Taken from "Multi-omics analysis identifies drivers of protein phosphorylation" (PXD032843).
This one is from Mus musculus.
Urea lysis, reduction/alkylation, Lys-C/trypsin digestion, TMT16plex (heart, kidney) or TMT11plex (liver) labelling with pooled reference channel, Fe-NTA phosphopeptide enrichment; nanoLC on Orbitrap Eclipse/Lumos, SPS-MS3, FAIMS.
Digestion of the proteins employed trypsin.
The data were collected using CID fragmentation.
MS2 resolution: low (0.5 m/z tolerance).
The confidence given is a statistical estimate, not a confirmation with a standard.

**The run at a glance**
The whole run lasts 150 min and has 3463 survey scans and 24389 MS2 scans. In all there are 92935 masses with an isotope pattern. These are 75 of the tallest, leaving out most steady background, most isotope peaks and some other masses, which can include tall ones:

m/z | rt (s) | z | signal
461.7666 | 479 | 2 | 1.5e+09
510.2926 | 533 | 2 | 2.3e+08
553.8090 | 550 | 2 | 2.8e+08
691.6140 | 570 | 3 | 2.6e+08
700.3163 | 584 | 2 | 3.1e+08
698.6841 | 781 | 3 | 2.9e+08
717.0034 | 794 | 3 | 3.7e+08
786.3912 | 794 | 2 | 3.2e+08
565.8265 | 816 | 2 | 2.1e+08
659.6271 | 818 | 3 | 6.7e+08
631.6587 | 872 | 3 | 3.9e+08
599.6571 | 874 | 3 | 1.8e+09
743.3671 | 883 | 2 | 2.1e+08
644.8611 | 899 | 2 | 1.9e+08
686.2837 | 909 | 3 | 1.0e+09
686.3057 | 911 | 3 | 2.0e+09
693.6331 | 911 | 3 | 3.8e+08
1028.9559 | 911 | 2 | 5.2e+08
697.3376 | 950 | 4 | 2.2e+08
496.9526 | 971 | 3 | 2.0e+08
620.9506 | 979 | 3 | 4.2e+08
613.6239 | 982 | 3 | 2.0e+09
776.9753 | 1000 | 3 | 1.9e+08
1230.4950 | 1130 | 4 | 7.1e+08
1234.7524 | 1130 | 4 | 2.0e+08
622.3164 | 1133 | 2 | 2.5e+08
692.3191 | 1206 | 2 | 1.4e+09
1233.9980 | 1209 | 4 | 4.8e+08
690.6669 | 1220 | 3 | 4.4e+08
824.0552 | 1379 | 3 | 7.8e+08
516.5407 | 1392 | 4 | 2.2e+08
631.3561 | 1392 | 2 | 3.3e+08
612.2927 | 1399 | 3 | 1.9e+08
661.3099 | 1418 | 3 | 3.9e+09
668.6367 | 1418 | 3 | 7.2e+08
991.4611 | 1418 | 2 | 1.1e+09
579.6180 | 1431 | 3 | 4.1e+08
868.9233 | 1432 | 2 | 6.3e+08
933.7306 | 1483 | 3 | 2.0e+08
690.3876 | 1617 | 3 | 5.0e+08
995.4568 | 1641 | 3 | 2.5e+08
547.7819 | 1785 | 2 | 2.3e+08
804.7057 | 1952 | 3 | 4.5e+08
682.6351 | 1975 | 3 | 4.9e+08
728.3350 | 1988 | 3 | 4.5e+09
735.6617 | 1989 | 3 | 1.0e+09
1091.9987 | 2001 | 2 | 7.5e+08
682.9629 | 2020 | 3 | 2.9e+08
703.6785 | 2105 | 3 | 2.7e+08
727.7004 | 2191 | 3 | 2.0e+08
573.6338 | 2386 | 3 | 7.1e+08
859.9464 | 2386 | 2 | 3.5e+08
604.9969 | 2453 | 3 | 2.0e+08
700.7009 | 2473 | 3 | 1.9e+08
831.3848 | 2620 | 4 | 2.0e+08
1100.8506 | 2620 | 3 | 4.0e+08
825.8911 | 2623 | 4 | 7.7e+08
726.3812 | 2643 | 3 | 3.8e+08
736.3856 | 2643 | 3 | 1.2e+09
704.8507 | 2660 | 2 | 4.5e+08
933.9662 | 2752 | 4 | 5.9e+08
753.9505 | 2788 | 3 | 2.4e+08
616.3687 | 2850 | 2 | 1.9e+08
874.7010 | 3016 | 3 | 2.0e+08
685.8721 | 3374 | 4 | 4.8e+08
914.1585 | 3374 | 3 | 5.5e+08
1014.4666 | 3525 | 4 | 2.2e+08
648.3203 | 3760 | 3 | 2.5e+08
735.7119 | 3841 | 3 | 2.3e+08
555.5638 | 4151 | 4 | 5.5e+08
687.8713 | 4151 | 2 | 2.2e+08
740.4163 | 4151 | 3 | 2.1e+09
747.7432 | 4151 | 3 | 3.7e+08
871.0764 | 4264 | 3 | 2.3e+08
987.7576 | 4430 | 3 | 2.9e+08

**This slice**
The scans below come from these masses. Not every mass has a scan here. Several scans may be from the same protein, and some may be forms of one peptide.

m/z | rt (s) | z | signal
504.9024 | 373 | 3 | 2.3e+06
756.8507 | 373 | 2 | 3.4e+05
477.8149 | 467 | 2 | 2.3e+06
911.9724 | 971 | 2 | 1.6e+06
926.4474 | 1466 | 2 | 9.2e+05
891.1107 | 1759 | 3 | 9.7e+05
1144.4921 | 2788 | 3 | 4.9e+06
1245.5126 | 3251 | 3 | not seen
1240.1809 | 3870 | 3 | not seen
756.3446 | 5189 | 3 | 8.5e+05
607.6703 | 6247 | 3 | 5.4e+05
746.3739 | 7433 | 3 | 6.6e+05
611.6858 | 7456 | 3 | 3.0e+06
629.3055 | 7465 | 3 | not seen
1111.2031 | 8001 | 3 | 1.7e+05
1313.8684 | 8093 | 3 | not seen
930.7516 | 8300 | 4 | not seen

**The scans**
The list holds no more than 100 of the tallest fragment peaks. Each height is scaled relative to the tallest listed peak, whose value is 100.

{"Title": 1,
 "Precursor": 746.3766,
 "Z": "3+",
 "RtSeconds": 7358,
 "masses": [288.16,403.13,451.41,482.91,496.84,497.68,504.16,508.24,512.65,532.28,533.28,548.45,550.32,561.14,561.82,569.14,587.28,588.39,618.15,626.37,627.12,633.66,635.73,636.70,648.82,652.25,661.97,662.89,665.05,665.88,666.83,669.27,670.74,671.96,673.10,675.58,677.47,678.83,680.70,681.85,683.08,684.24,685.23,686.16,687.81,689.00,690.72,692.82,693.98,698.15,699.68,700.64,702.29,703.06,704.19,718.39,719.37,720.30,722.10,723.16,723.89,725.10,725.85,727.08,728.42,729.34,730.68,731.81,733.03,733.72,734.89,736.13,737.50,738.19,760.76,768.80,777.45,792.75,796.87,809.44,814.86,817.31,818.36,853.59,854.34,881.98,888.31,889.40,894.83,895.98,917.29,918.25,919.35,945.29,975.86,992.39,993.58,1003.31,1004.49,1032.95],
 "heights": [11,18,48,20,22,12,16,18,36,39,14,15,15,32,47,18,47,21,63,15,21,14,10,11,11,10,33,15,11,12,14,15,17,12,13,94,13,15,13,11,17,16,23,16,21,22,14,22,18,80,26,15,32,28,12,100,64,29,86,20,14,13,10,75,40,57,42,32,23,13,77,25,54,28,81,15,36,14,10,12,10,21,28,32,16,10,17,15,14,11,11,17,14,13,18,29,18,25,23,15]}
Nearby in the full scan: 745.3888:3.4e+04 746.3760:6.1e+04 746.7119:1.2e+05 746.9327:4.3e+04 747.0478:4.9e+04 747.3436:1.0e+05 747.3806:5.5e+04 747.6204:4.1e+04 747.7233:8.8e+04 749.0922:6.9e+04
Proposed peptides: {"(+304.21)-QAT(+79.97)PPIELDAVWEDIR": "confident, 99%"}
From: Pre-mRNA-processing factor 40 homolog A (Prpf40a, Q9R1C7)
Fragment matches:
718.39	y5
675.58	b9²⁺
760.76	b11²⁺
618.15	b8²⁺
587.28	b3-H3PO4
728.42	y12²⁺
532.28	y4
661.97	b10-H3PO4²⁺
853.59	b12²⁺
992.39	b6
685.23	b3
817.31	y6
588.39	b3-H3PO4 isotope
403.13	y3
993.58	b6 isotope
918.25	b13²⁺
888.31	y7
626.37	b9-H3PO4²⁺
533.28	y4 isotope
288.16	y2

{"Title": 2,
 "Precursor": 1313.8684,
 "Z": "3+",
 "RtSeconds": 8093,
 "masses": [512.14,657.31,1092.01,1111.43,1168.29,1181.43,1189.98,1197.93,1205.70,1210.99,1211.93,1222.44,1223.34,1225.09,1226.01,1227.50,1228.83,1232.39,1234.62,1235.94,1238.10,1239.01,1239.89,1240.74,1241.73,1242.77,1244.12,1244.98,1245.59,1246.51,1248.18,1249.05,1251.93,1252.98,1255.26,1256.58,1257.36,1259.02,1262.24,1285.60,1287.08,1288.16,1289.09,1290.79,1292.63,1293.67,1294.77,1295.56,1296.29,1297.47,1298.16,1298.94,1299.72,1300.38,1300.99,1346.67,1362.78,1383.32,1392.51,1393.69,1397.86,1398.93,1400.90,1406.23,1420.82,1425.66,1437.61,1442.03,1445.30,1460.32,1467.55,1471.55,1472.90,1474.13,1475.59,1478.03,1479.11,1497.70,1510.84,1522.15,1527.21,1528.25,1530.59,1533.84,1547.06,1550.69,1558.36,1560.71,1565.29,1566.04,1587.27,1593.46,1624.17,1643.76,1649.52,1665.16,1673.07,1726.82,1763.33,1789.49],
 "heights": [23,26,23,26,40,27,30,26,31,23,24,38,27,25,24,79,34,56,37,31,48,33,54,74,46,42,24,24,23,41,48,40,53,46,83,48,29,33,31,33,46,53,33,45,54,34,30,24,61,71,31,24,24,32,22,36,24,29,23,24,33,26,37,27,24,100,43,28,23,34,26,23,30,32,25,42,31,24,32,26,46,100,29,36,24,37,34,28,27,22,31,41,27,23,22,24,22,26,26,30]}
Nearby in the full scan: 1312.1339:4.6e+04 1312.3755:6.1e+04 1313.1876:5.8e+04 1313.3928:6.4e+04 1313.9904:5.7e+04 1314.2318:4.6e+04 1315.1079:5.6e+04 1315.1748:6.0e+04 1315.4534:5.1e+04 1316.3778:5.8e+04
Proposed peptides: no confident match

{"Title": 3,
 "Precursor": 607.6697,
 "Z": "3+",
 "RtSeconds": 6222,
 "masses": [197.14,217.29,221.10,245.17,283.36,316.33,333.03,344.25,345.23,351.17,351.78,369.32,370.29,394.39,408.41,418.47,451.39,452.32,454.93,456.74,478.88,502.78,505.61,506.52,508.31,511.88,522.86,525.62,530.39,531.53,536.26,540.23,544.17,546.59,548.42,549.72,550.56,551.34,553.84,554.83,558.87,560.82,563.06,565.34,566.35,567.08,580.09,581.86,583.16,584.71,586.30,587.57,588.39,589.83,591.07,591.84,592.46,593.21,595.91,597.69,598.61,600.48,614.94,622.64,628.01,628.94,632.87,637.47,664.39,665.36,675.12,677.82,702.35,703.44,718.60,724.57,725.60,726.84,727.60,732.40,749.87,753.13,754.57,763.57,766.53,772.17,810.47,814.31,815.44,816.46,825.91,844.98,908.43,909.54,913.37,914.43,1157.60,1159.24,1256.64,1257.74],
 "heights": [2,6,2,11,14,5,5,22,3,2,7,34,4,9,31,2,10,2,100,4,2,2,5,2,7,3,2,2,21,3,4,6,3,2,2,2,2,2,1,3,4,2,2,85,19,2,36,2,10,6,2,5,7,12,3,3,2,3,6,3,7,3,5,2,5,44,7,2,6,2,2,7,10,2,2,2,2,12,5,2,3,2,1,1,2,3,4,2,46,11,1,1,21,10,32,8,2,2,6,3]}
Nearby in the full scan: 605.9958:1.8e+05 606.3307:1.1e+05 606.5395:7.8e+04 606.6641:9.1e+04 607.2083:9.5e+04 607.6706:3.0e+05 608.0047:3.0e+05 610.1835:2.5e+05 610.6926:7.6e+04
Proposed peptides: {"(+304.21)-LS(+79.97)QSIPFVPVPPR": "possible, 55%", "(+304.21)-LSQS(+79.97)IPFVPVPPR": "possible, 45%"}
From: Transient receptor potential cation channel subfamily M member 7 (Trpm7, Q923J1)
Fragment matches, assuming the first:
454.93	y8²⁺
565.34	y5
815.44	b5-H3PO4
628.94	b8²⁺
580.09	b8-H3PO4²⁺
369.32	y3
913.37	b5
908.43	y8
530.39	b7-H3PO4²⁺
566.35	y5 isotope
283.36	y5²⁺
726.84	b10²⁺ or b11-H3PO4²⁺
816.46	b5-H3PO4 isotope
702.35	y12²⁺ or b4-H3PO4
909.54	y8 isotope
914.43	b5 isotope
664.39	y6
1256.64	b8
370.29	y3 isotope
456.74	b6-H3PO4²⁺
554.83	y10²⁺
1257.74	b8 isotope
665.36	y6 isotope
1157.60	b7

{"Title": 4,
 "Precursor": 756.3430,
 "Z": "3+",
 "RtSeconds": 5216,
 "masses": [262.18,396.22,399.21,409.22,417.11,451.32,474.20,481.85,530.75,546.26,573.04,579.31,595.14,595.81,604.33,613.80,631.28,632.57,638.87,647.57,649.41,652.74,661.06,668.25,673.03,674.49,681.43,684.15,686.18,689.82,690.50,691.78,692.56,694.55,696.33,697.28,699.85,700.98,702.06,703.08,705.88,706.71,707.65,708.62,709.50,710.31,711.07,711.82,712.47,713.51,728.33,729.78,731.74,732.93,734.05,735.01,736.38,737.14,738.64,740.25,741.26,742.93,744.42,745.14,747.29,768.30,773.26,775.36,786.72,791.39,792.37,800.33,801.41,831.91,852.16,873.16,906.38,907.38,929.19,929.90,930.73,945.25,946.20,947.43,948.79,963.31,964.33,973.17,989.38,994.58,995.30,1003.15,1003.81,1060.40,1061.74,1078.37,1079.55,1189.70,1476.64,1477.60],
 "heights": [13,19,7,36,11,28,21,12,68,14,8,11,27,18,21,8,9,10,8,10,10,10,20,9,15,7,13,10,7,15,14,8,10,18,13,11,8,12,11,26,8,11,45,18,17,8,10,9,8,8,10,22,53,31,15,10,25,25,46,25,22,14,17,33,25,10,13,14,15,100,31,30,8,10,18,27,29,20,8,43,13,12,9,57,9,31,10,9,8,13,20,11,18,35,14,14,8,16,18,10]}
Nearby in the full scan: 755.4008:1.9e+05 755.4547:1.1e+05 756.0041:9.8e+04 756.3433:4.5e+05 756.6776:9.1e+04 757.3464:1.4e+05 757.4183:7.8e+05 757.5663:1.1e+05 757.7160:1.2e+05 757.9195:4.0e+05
Proposed peptides: {"(+304.21)-AS(+79.97)QEFLEDGDPDGLFSR": "confident, 99%"}
From: Zinc finger CCCH-type antiviral protein 1 (Zc3hav1, Q3UPF5)
Fragment matches:
791.39	y7
530.75	b6²⁺ or y10-H2O²⁺
947.43	b5
738.64	b10²⁺ or b11-H3PO4²⁺
929.90	b14²⁺
409.22	y3
1060.40	b6
963.31	y9
792.37	y7 isotope
800.33	b4
906.38	y8
729.78	b10-H2O²⁺
907.38	y8 isotope
661.06	y12²⁺
396.22	y7²⁺
1476.64	b10
689.82	b10-H3PO4²⁺
1078.37	y10
262.18	y2
994.58	b15-H2O²⁺
681.43	b9²⁺
579.31	y5
652.74	b8²⁺
1477.60	b10 isotope
632.57	b9-H3PO4²⁺
964.33	y9 isotope
1079.55	y10 isotope
801.41	b4 isotope

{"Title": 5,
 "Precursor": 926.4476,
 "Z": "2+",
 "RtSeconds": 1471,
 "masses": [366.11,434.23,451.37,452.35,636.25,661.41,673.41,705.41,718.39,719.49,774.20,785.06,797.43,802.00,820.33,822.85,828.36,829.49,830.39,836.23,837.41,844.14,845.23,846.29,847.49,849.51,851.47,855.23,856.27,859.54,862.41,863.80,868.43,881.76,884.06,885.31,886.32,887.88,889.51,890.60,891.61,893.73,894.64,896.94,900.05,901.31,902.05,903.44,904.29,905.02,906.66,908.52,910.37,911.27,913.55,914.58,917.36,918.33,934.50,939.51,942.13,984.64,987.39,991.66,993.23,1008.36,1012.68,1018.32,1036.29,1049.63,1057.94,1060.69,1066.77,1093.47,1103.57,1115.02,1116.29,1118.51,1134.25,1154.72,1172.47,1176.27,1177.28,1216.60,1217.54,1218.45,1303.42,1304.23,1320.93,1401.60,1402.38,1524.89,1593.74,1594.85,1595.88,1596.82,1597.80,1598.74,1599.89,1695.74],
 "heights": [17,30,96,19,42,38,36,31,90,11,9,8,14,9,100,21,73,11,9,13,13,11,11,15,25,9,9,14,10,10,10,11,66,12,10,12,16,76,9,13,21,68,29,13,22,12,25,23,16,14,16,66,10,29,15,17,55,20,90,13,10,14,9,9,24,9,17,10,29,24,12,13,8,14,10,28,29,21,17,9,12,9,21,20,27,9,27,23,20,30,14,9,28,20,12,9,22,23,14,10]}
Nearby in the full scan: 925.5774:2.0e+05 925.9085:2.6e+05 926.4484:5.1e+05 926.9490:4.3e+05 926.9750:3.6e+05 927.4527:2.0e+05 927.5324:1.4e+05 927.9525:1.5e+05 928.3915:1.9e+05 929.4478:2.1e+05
Proposed peptides: {"(+304.21)-ESDS(+79.97)DSEGPIK(+304.21)": "probable, 90%", "(+304.21)-ES(+79.97)DSDSEGPIK(+304.21)": "unlikely, 5%"}
From: Phosphatase and actin regulator 4 (Phactr4, Q501J7)
Fragment matches, assuming the first:
820.33	b5-H3PO4
451.37	y1
934.50	y6
718.39	y4
917.36	precursor-H2O²⁺
636.25	b3
661.41	y3
705.41	b4-H3PO4
434.23	b1
1401.60	b10 or y10-NH3
1116.29	b7-H2O
847.49	y5
1049.63	y7
1118.51	y8-H3PO4
1216.60	y8
452.35	y1 isotope
1093.47	b8-H3PO4
719.49	y4 isotope
987.39	b6-H2O

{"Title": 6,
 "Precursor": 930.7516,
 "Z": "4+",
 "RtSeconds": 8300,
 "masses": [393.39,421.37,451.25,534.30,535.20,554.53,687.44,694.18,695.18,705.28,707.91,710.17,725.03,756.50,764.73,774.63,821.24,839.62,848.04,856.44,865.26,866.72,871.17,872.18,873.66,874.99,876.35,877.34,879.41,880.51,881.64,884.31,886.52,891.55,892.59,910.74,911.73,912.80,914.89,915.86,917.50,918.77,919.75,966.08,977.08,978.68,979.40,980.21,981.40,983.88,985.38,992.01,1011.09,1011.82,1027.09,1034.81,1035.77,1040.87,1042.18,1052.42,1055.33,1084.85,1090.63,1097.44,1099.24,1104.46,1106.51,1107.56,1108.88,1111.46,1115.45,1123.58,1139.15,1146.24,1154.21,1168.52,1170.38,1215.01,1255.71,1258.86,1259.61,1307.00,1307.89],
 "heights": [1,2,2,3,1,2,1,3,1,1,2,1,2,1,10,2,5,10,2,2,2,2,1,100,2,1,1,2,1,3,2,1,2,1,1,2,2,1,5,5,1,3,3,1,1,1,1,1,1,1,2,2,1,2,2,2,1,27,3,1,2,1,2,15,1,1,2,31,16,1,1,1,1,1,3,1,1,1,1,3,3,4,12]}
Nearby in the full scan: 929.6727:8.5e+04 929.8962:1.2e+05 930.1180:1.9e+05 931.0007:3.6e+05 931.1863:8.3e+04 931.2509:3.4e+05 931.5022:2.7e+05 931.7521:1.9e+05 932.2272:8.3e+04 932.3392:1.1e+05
Proposed peptides: {"(+304.21)-TVSLC(+57.02)LEPPLIIPPSSPS(+79.97)PPLPTHIPPEPPR": "possible, 45%", "(+304.21)-TVSLC(+57.02)LEPPLIIPPSSPSPPLPT(+79.97)HIPPEPPR": "unlikely, 30%", "(+304.21)-TVSLC(+57.02)LEPPLIIPPSS(+79.97)PSPPLPTHIPPEPPR": "unlikely, 10%", "none of these": "unlikely, 15%"}
From: Phosphatase and actin regulator 4 (Phactr4, Q501J7)
Fragment matches, assuming the first:
872.18	y24³⁺
1107.56	b7
1040.87	y19²⁺
1097.44	y20²⁺
764.73	b11²⁺
839.62	y23³⁺
914.89	y25³⁺
694.18	y19³⁺
856.44	y15²⁺

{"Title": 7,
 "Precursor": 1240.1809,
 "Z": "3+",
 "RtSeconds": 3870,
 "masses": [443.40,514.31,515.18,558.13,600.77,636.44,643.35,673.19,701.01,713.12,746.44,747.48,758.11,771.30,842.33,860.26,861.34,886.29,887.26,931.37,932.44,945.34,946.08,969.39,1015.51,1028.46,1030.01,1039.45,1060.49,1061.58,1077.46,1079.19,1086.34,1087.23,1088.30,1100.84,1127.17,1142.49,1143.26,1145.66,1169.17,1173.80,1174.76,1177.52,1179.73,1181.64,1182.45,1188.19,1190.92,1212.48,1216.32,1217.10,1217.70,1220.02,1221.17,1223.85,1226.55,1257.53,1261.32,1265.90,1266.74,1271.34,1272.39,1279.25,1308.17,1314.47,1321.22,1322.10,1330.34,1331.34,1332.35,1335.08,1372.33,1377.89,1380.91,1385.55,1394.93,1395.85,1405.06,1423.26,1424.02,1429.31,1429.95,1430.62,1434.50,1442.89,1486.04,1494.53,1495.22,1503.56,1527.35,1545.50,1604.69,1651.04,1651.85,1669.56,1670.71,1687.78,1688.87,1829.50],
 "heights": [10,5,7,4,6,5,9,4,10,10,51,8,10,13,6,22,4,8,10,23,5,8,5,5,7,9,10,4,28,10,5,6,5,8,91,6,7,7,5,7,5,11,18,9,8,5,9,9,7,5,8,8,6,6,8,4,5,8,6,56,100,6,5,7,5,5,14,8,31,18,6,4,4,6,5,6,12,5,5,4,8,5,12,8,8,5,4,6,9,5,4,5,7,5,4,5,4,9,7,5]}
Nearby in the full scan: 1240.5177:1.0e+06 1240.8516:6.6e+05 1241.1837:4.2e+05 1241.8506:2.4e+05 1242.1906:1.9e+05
Proposed peptides: {"(+42.01)-MEDPSEEAEQPSGDPGMGMDSVEAGDTT(+79.97)PPTK(+304.21)": "likely, 70%", "(+42.01)-MEDPSEEAEQPSGDPGMGMDSVEAGDT(+79.97)TPPTK(+304.21)": "unlikely, 30%"}
From: Phosphatase and actin regulator 4 (Phactr4, Q501J7)
Fragment matches, assuming the first:
1088.30	y18²⁺
1265.90	y22²⁺
746.44	y4
1330.34	y23²⁺
1060.49	b9
931.37	b8
860.26	b7
1321.22	y23-H2O²⁺
1394.93	y24²⁺
1429.95	y25²⁺
1173.80	y9-H3PO4 or y20²⁺
713.12	b6-H2O
1061.58	b9 isotope
701.01	y10²⁺
643.35	b11²⁺
1028.46	y6
1188.19	b10
1182.45	y8-H2O
1217.10	y22-H3PO4²⁺
945.34	y15²⁺
747.48	y4 isotope
1145.66	y19²⁺
515.18	b4
842.33	b7-H2O
932.44	b8 isotope
861.34	b7 isotope

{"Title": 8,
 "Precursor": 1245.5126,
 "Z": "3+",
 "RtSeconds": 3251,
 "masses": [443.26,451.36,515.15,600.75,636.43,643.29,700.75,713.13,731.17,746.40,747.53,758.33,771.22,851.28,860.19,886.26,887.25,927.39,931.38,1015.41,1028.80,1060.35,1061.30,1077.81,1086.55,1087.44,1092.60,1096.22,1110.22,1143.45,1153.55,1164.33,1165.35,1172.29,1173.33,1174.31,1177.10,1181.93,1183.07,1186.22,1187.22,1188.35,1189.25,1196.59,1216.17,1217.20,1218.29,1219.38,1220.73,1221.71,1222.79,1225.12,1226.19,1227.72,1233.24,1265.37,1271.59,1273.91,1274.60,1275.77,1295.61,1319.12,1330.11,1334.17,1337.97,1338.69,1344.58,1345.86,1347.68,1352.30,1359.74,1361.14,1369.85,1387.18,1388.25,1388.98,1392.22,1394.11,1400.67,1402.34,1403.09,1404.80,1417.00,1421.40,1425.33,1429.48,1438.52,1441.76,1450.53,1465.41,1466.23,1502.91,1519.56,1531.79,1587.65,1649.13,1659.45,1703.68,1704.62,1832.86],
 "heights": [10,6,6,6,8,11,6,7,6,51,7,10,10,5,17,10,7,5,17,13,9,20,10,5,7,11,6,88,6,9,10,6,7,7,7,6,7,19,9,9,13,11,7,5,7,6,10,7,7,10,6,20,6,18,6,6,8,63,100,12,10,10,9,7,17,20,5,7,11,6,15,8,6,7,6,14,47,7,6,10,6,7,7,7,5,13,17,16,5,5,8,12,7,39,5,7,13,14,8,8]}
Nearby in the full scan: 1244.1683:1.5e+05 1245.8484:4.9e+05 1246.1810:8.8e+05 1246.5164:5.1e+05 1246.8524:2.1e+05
Proposed peptides: {"(+42.01)-MEDPSEEAEQPSGDPGM(+15.99)GMDSVEAGDTT(+79.97)PPTK(+304.21)": "likely, 65%", "(+42.01)-MEDPSEEAEQPSGDPGMGM(+15.99)DSVEAGDTT(+79.97)PPTK(+304.21)": "unlikely, 30%"}
From: Phosphatase and actin regulator 4 (Phactr4, Q501J7)
Fragment matches, assuming the first:
1096.22	y18²⁺
1273.91	y22²⁺
746.40	y4
1225.12	y22-H3PO4²⁺
1060.35	b9
1181.93	y20²⁺
860.19	b7
931.38	b8
1438.52	y25²⁺
1337.97	y23²⁺
1388.98	y25-H3PO4²⁺
1429.48	b13
1659.45	y29²⁺
1502.91	y26²⁺
1087.44	y18-NH3²⁺ or y18-H2O²⁺
643.29	b11²⁺
1153.55	y19²⁺
1061.30	b9 isotope
1143.45	y7
1271.59	y9
1832.86	y14
636.43	y9²⁺
747.53	y4 isotope
713.13	b6-H2O
600.75	y8²⁺
731.17	b6
1400.67	y10
451.36	y1
515.15	b4
700.75	y10²⁺
927.39	y5

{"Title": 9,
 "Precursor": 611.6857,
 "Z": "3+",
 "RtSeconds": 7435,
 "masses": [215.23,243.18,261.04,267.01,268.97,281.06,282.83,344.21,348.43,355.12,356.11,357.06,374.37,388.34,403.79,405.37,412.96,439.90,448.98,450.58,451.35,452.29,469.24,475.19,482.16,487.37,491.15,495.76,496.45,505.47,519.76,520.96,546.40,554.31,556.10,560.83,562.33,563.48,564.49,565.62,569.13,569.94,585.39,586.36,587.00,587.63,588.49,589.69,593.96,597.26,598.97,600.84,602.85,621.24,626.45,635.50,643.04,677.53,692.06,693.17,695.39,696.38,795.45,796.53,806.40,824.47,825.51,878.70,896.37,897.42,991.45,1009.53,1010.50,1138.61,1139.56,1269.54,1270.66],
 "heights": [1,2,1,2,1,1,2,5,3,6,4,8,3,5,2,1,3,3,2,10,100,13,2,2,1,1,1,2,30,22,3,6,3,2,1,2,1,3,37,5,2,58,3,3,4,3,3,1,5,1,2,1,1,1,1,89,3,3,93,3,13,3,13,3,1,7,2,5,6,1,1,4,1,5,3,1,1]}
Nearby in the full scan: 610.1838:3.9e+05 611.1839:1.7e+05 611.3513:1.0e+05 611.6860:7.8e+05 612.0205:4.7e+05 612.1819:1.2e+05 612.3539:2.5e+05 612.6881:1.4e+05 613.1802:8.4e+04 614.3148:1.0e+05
Proposed peptides: {"(+304.21)-S(+79.97)LPITIEMLK(+304.21)": "confident, 99%"}
From: Phosphatase and actin regulator 4 (Phactr4, Q501J7)
Fragment matches:
451.35	y1
692.06	b9²⁺
635.50	b8²⁺
569.94	b7²⁺
564.49	y2
496.45	b6-H2O²⁺
505.47	b6²⁺
452.29	y1 isotope
695.39	y3
795.45	b4
824.47	y4
520.96	b7-H3PO4²⁺
896.37	b5
565.62	y2 isotope
1138.61	b7
1009.53	b6
585.39	b2
696.38	y3 isotope
796.53	b4 isotope
643.04	b9-H3PO4²⁺
546.40	y2-H2O
439.90	b5-H2O²⁺
519.76	y6²⁺
1139.56	b7 isotope
282.83	y2²⁺
825.51	y4 isotope
897.42	b5 isotope
1010.50	b6 isotope

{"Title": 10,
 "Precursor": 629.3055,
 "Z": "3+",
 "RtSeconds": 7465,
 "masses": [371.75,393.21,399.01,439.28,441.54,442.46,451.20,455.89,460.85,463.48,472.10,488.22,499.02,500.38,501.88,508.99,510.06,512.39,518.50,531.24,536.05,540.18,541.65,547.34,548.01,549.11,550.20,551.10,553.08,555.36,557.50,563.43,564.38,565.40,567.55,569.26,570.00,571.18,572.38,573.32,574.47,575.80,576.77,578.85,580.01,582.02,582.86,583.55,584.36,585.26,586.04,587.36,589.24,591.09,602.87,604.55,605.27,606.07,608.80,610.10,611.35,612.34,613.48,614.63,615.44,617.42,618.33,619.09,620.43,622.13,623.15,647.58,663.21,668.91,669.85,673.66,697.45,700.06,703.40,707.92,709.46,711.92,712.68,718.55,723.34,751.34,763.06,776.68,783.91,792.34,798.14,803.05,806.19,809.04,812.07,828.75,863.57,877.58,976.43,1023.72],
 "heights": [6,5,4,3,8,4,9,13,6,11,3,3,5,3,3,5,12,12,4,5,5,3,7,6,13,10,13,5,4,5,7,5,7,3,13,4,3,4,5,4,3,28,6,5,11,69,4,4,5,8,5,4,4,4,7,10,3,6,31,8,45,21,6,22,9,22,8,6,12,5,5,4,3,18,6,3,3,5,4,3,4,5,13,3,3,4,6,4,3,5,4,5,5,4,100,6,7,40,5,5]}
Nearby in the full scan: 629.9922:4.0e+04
Proposed peptides: {"(+304.21)-NS(+79.97)NPIIAELSQAMN": "probable, 90%"}
From: Phosphatase and actin regulator 4 (Phactr4, Q501J7)
Fragment matches:
812.07	b12²⁺
877.58	b13²⁺
668.91	b9²⁺
712.68	b10²⁺
548.01	b7²⁺
550.20	y5
455.89	b5²⁺
463.48	b6-H3PO4²⁺ or y4
976.43	y9
792.34	y7
551.10	y5 isotope

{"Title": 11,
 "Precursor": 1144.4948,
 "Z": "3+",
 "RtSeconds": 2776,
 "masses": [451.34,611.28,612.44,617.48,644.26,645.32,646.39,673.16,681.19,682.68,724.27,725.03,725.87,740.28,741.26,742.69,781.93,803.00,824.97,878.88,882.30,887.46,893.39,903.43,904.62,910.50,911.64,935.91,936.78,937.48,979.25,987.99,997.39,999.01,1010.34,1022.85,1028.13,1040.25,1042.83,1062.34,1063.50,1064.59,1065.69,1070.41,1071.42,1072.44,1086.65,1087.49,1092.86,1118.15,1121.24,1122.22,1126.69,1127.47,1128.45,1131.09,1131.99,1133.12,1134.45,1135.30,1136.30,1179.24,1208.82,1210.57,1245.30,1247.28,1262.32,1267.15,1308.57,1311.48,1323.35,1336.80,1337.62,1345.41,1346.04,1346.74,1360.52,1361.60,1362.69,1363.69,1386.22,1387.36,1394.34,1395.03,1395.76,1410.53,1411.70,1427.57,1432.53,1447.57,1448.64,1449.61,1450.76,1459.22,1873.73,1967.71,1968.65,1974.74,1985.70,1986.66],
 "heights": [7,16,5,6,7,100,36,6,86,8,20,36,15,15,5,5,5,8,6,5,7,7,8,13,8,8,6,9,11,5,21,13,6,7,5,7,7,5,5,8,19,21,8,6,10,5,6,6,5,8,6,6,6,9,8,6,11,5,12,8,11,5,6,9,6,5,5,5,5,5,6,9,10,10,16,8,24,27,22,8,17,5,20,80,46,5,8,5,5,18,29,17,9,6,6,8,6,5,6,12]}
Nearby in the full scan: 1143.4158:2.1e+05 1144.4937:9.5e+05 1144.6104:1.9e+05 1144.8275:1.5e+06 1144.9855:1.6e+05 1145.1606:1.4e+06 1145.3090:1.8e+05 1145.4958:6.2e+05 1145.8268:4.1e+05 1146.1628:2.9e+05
Proposed peptides: {"(+304.21)-GGPEPPASS(+79.97)EM(+15.99)DDNSLSPEAC(+57.02)YEC(+57.02)K(+304.21)": "possible, 60%", "(+304.21)-GGPEPPAS(+79.97)SEM(+15.99)DDNSLSPEAC(+57.02)YEC(+57.02)K(+304.21)": "unlikely, 25%", "(+304.21)-GGPEPPASSEM(+15.99)DDNS(+79.97)LSPEAC(+57.02)YEC(+57.02)K(+304.21)": "unlikely, 15%"}
From: Fibrillin-1 (Fbn1, Q61554)
Fragment matches, assuming the first:
645.32	b4
681.19	y8²⁺
646.39	b4 isotope
1360.52	y8
1394.34	y21²⁺
724.27	y9²⁺ or b5-H2O
1063.50	y5
1447.57	y9
611.28	y2
740.28	y3
903.43	y4
1134.45	y6
936.78	b15²⁺
1345.41	y20²⁺
1337.62	b22-H2O²⁺
1346.74	b22²⁺
1967.71	b16-NH3
904.62	y4 isotope
910.50	b7
1135.30	y6 isotope
451.34	y1
887.46	b15-H3PO4²⁺
997.39	b8
1968.65	b16-NH3 isotope
911.64	b7 isotope
741.26	y3 isotope
1974.74	y14-NH3
612.44	y2 isotope

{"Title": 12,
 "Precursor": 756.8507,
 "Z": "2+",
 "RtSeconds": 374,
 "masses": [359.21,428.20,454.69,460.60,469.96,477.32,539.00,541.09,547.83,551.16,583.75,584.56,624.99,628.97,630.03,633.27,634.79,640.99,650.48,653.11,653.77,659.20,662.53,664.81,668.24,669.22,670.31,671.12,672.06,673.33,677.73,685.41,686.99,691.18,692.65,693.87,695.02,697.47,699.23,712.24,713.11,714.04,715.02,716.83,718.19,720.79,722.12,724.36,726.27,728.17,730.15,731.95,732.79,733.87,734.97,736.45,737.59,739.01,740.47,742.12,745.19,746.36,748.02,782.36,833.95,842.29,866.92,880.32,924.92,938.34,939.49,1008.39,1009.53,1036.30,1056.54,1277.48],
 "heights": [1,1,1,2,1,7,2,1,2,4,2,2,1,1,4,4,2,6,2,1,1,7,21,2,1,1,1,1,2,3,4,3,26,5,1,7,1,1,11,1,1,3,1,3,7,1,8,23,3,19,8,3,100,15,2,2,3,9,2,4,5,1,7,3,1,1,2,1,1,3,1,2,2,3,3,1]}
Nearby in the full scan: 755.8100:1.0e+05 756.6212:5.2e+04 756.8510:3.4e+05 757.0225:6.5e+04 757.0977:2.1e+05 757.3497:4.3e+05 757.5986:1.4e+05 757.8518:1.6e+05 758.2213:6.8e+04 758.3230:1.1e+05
Proposed peptides: {"(+304.21)-GDRPPC(+57.02)S(+79.97)PSR": "probable, 85%", "none of these": "unlikely, 15%"}
From: Polypyrimidine tract-binding protein 3 (Ptbp3, Q8BHD7)
Fragment matches:
730.15	b4
477.32	b2
633.27	b3
685.41	y6-H3PO4
782.36	y7-H3PO4
1056.54	b7-H3PO4
938.34	y8-H3PO4
1036.30	y8
428.20	y4-H3PO4
939.49	y8-H3PO4 isotope

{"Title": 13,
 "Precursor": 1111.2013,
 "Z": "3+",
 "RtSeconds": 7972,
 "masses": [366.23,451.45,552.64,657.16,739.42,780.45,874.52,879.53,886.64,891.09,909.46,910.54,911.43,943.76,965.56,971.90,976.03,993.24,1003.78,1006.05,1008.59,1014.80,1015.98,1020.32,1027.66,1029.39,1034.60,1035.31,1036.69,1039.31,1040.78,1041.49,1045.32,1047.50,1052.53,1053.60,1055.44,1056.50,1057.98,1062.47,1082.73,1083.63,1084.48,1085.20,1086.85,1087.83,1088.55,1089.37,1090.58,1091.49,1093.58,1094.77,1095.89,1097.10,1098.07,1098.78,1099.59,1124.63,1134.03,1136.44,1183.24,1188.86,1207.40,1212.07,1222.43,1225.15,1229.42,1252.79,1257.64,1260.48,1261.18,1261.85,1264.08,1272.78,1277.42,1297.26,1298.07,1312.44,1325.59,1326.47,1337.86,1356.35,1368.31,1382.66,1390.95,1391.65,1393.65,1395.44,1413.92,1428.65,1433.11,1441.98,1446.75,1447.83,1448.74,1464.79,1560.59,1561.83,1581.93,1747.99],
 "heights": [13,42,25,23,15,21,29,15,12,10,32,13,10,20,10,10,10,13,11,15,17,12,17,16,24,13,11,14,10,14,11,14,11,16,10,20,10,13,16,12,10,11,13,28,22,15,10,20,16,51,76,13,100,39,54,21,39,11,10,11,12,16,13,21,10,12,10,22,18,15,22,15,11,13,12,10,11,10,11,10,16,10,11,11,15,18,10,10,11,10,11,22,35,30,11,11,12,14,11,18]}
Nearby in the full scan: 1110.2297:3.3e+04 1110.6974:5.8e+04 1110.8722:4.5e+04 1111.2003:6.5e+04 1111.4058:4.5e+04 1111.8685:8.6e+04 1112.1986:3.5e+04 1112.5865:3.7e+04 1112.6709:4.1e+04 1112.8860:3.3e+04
Proposed peptides: {"(+304.21)-GTYLGDWYSVNWMEDSDVEDLTK(+304.21)": "confident, 99%"}
From: Legumain (Lgmn, O89017)
Fragment matches:
1095.89	b16-H2O²⁺
451.45	y1
1446.75	b10
909.46	y5
1447.83	b10 isotope
780.45	y4
1212.07	b18²⁺
943.76	y13²⁺
1008.59	y6
1390.95	b21²⁺
1260.48	b8
739.42	b4
993.24	y14²⁺
910.54	y5 isotope
886.64	y12²⁺
1325.59	y9
1326.47	y9 isotope
1297.26	y19²⁺
1428.65	b10-H2O
1036.69	y15²⁺

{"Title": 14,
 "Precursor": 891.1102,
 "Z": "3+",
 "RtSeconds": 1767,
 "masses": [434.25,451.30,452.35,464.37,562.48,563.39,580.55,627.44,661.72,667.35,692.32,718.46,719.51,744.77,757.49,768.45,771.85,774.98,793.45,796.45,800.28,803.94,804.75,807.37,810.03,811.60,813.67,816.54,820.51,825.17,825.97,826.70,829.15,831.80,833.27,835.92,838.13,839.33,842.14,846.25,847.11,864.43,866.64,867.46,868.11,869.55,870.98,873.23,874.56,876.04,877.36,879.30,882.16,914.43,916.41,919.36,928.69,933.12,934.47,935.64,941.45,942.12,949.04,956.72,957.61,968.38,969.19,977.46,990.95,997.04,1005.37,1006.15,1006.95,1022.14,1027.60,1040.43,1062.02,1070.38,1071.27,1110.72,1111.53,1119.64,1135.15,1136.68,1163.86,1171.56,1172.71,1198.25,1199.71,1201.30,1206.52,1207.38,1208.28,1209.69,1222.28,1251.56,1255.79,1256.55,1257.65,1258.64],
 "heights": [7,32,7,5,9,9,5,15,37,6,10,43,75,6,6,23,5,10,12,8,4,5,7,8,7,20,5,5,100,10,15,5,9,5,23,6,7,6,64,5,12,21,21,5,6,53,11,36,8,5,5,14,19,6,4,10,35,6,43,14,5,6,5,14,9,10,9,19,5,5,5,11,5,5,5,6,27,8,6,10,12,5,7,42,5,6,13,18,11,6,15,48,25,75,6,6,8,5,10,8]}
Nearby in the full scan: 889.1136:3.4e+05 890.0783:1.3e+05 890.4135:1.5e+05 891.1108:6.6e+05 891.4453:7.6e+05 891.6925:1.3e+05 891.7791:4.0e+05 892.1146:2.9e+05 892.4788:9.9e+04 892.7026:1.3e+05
Relative to scan 5, the neutral mass is about 819.43 Da heavier. Recurring here: scan 5's y1, y4 and y6.
Proposed peptides: {"(+304.21)-EEEK(+304.21)ES(+79.97)DSDSEGPIK(+304.21)": "probable, 95%"}
From: Phosphatase and actin regulator 4 (Phactr4, Q501J7)
Fragment matches:
820.51	b9-H3PO4²⁺
719.51	b7-H3PO4²⁺
869.55	b9²⁺
934.47	y6
718.46	y4
1136.68	y8
661.72	y3 or b6-H3PO4²⁺
928.69	b11-H3PO4²⁺
451.30	y1
1062.02	b14-H3PO4²⁺
768.45	b7²⁺
977.46	b11²⁺
627.44	b5²⁺
935.64	y6 isotope
1006.15	b12²⁺ or y13-H3PO4²⁺
968.38	b11-H2O²⁺
692.32	b3
452.35	y1 isotope
1251.56	y9
1005.37	b13-H3PO4²⁺
941.45	y12-H3PO4²⁺

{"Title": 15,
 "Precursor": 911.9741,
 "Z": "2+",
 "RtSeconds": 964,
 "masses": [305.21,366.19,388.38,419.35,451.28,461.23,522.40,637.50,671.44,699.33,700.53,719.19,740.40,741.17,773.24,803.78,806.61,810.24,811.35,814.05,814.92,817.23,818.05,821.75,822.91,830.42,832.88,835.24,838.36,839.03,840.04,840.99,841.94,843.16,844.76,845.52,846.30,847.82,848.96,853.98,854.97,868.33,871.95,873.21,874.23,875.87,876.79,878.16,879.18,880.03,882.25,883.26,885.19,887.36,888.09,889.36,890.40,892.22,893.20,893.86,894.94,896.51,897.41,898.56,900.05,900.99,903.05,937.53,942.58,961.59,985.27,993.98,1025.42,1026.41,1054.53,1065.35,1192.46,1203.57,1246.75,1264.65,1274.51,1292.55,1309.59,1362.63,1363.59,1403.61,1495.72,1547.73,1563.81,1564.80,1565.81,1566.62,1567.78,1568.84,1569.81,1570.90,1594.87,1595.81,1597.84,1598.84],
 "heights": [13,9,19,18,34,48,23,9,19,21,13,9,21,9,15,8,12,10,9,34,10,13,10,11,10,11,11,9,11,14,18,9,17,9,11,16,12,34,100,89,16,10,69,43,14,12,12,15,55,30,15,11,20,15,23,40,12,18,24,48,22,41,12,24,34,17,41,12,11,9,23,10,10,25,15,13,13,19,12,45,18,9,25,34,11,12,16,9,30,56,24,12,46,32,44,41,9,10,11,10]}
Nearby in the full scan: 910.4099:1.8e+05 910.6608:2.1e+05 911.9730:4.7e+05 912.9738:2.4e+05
Proposed peptides: {"(+304.21)-RPLS(+79.97)SSC(+57.02)EAK(+304.21)": "possible, 60%", "(+304.21)-RPLSS(+79.97)SC(+57.02)EAK(+304.21)": "unlikely, 20%", "(+304.21)-RPLSSS(+79.97)C(+57.02)EAK(+304.21)": "unlikely, 15%"}
From: Phosphatase and actin regulator 4 (Phactr4, Q501J7)
Fragment matches, assuming the first:
461.23	b1
1264.65	y9-H3PO4
903.05	precursor-H2O²⁺
451.28	y1
1362.63	y9
898.56	y5
985.27	y6
522.40	y2
740.40	b4-H3PO4
1203.57	b8-H3PO4
671.44	b3
1274.51	b9-H3PO4
1054.53	y7-H3PO4
838.36	b4
1363.59	y9 isotope

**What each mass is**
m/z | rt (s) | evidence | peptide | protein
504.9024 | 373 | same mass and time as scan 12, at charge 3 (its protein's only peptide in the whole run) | (+304.21)-GDRPPC(+57.02)S(+79.97)PSR | Ptbp3 (rests on one peptide)
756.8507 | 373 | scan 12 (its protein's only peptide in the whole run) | (+304.21)-GDRPPC(+57.02)S(+79.97)PSR | Ptbp3 (rests on one peptide)
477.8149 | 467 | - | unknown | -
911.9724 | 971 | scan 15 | (+304.21)-RPLS(+79.97)SSC(+57.02)EAK(+304.21) (site uncertain) | Phactr4
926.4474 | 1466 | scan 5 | (+304.21)-ESDS(+79.97)DSEGPIK(+304.21) (site uncertain) | Phactr4
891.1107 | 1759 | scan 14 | (+304.21)-EEEK(+304.21)ES(+79.97)DSDSEGPIK(+304.21) | Phactr4
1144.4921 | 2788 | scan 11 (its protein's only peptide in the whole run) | (+304.21)-GGPEPPASS(+79.97)EM(+15.99)DDNSLSPEAC(+57.02)YEC(+57.02)K(+304.21) (site uncertain) | Fbn1 (rests on one peptide)
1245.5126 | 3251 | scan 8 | (+42.01)-MEDPSEEAEQPSGDPGM(+15.99)GMDSVEAGDTT(+79.97)PPTK(+304.21) (site uncertain) | Phactr4
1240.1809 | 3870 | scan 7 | (+42.01)-MEDPSEEAEQPSGDPGMGMDSVEAGDTT(+79.97)PPTK(+304.21) (site uncertain) | Phactr4
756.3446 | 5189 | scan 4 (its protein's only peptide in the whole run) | (+304.21)-AS(+79.97)QEFLEDGDPDGLFSR | Zc3hav1 (rests on one peptide)
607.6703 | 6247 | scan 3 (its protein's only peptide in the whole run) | (+304.21)-LS(+79.97)QSIPFVPVPPR (site uncertain) | Trpm7 (rests on one peptide)
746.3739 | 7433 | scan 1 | (+304.21)-QAT(+79.97)PPIELDAVWEDIR | Prpf40a
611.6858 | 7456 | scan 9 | (+304.21)-S(+79.97)LPITIEMLK(+304.21) | Phactr4
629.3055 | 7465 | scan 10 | (+304.21)-NS(+79.97)NPIIAELSQAMN | Phactr4
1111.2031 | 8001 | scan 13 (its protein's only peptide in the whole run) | (+304.21)-GTYLGDWYSVNWMEDSDVEDLTK(+304.21) | Lgmn (rests on one peptide)
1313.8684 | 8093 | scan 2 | unknown | -
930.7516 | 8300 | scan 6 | (+304.21)-TVSLC(+57.02)LEPPLIIPPSSPS(+79.97)PPLPTHIPPEPPR (site uncertain) | Phactr4

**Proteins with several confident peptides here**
- Scans 5, 6, 7, 8, 9, 10, 14 and 15: 7 peptides of Phosphatase and actin regulator 4 (Phactr4, Q501J7). These scans cover residues 1-32, 171-180, 263-276, 320-350, 457-466 and 498-512 of its 694 residues.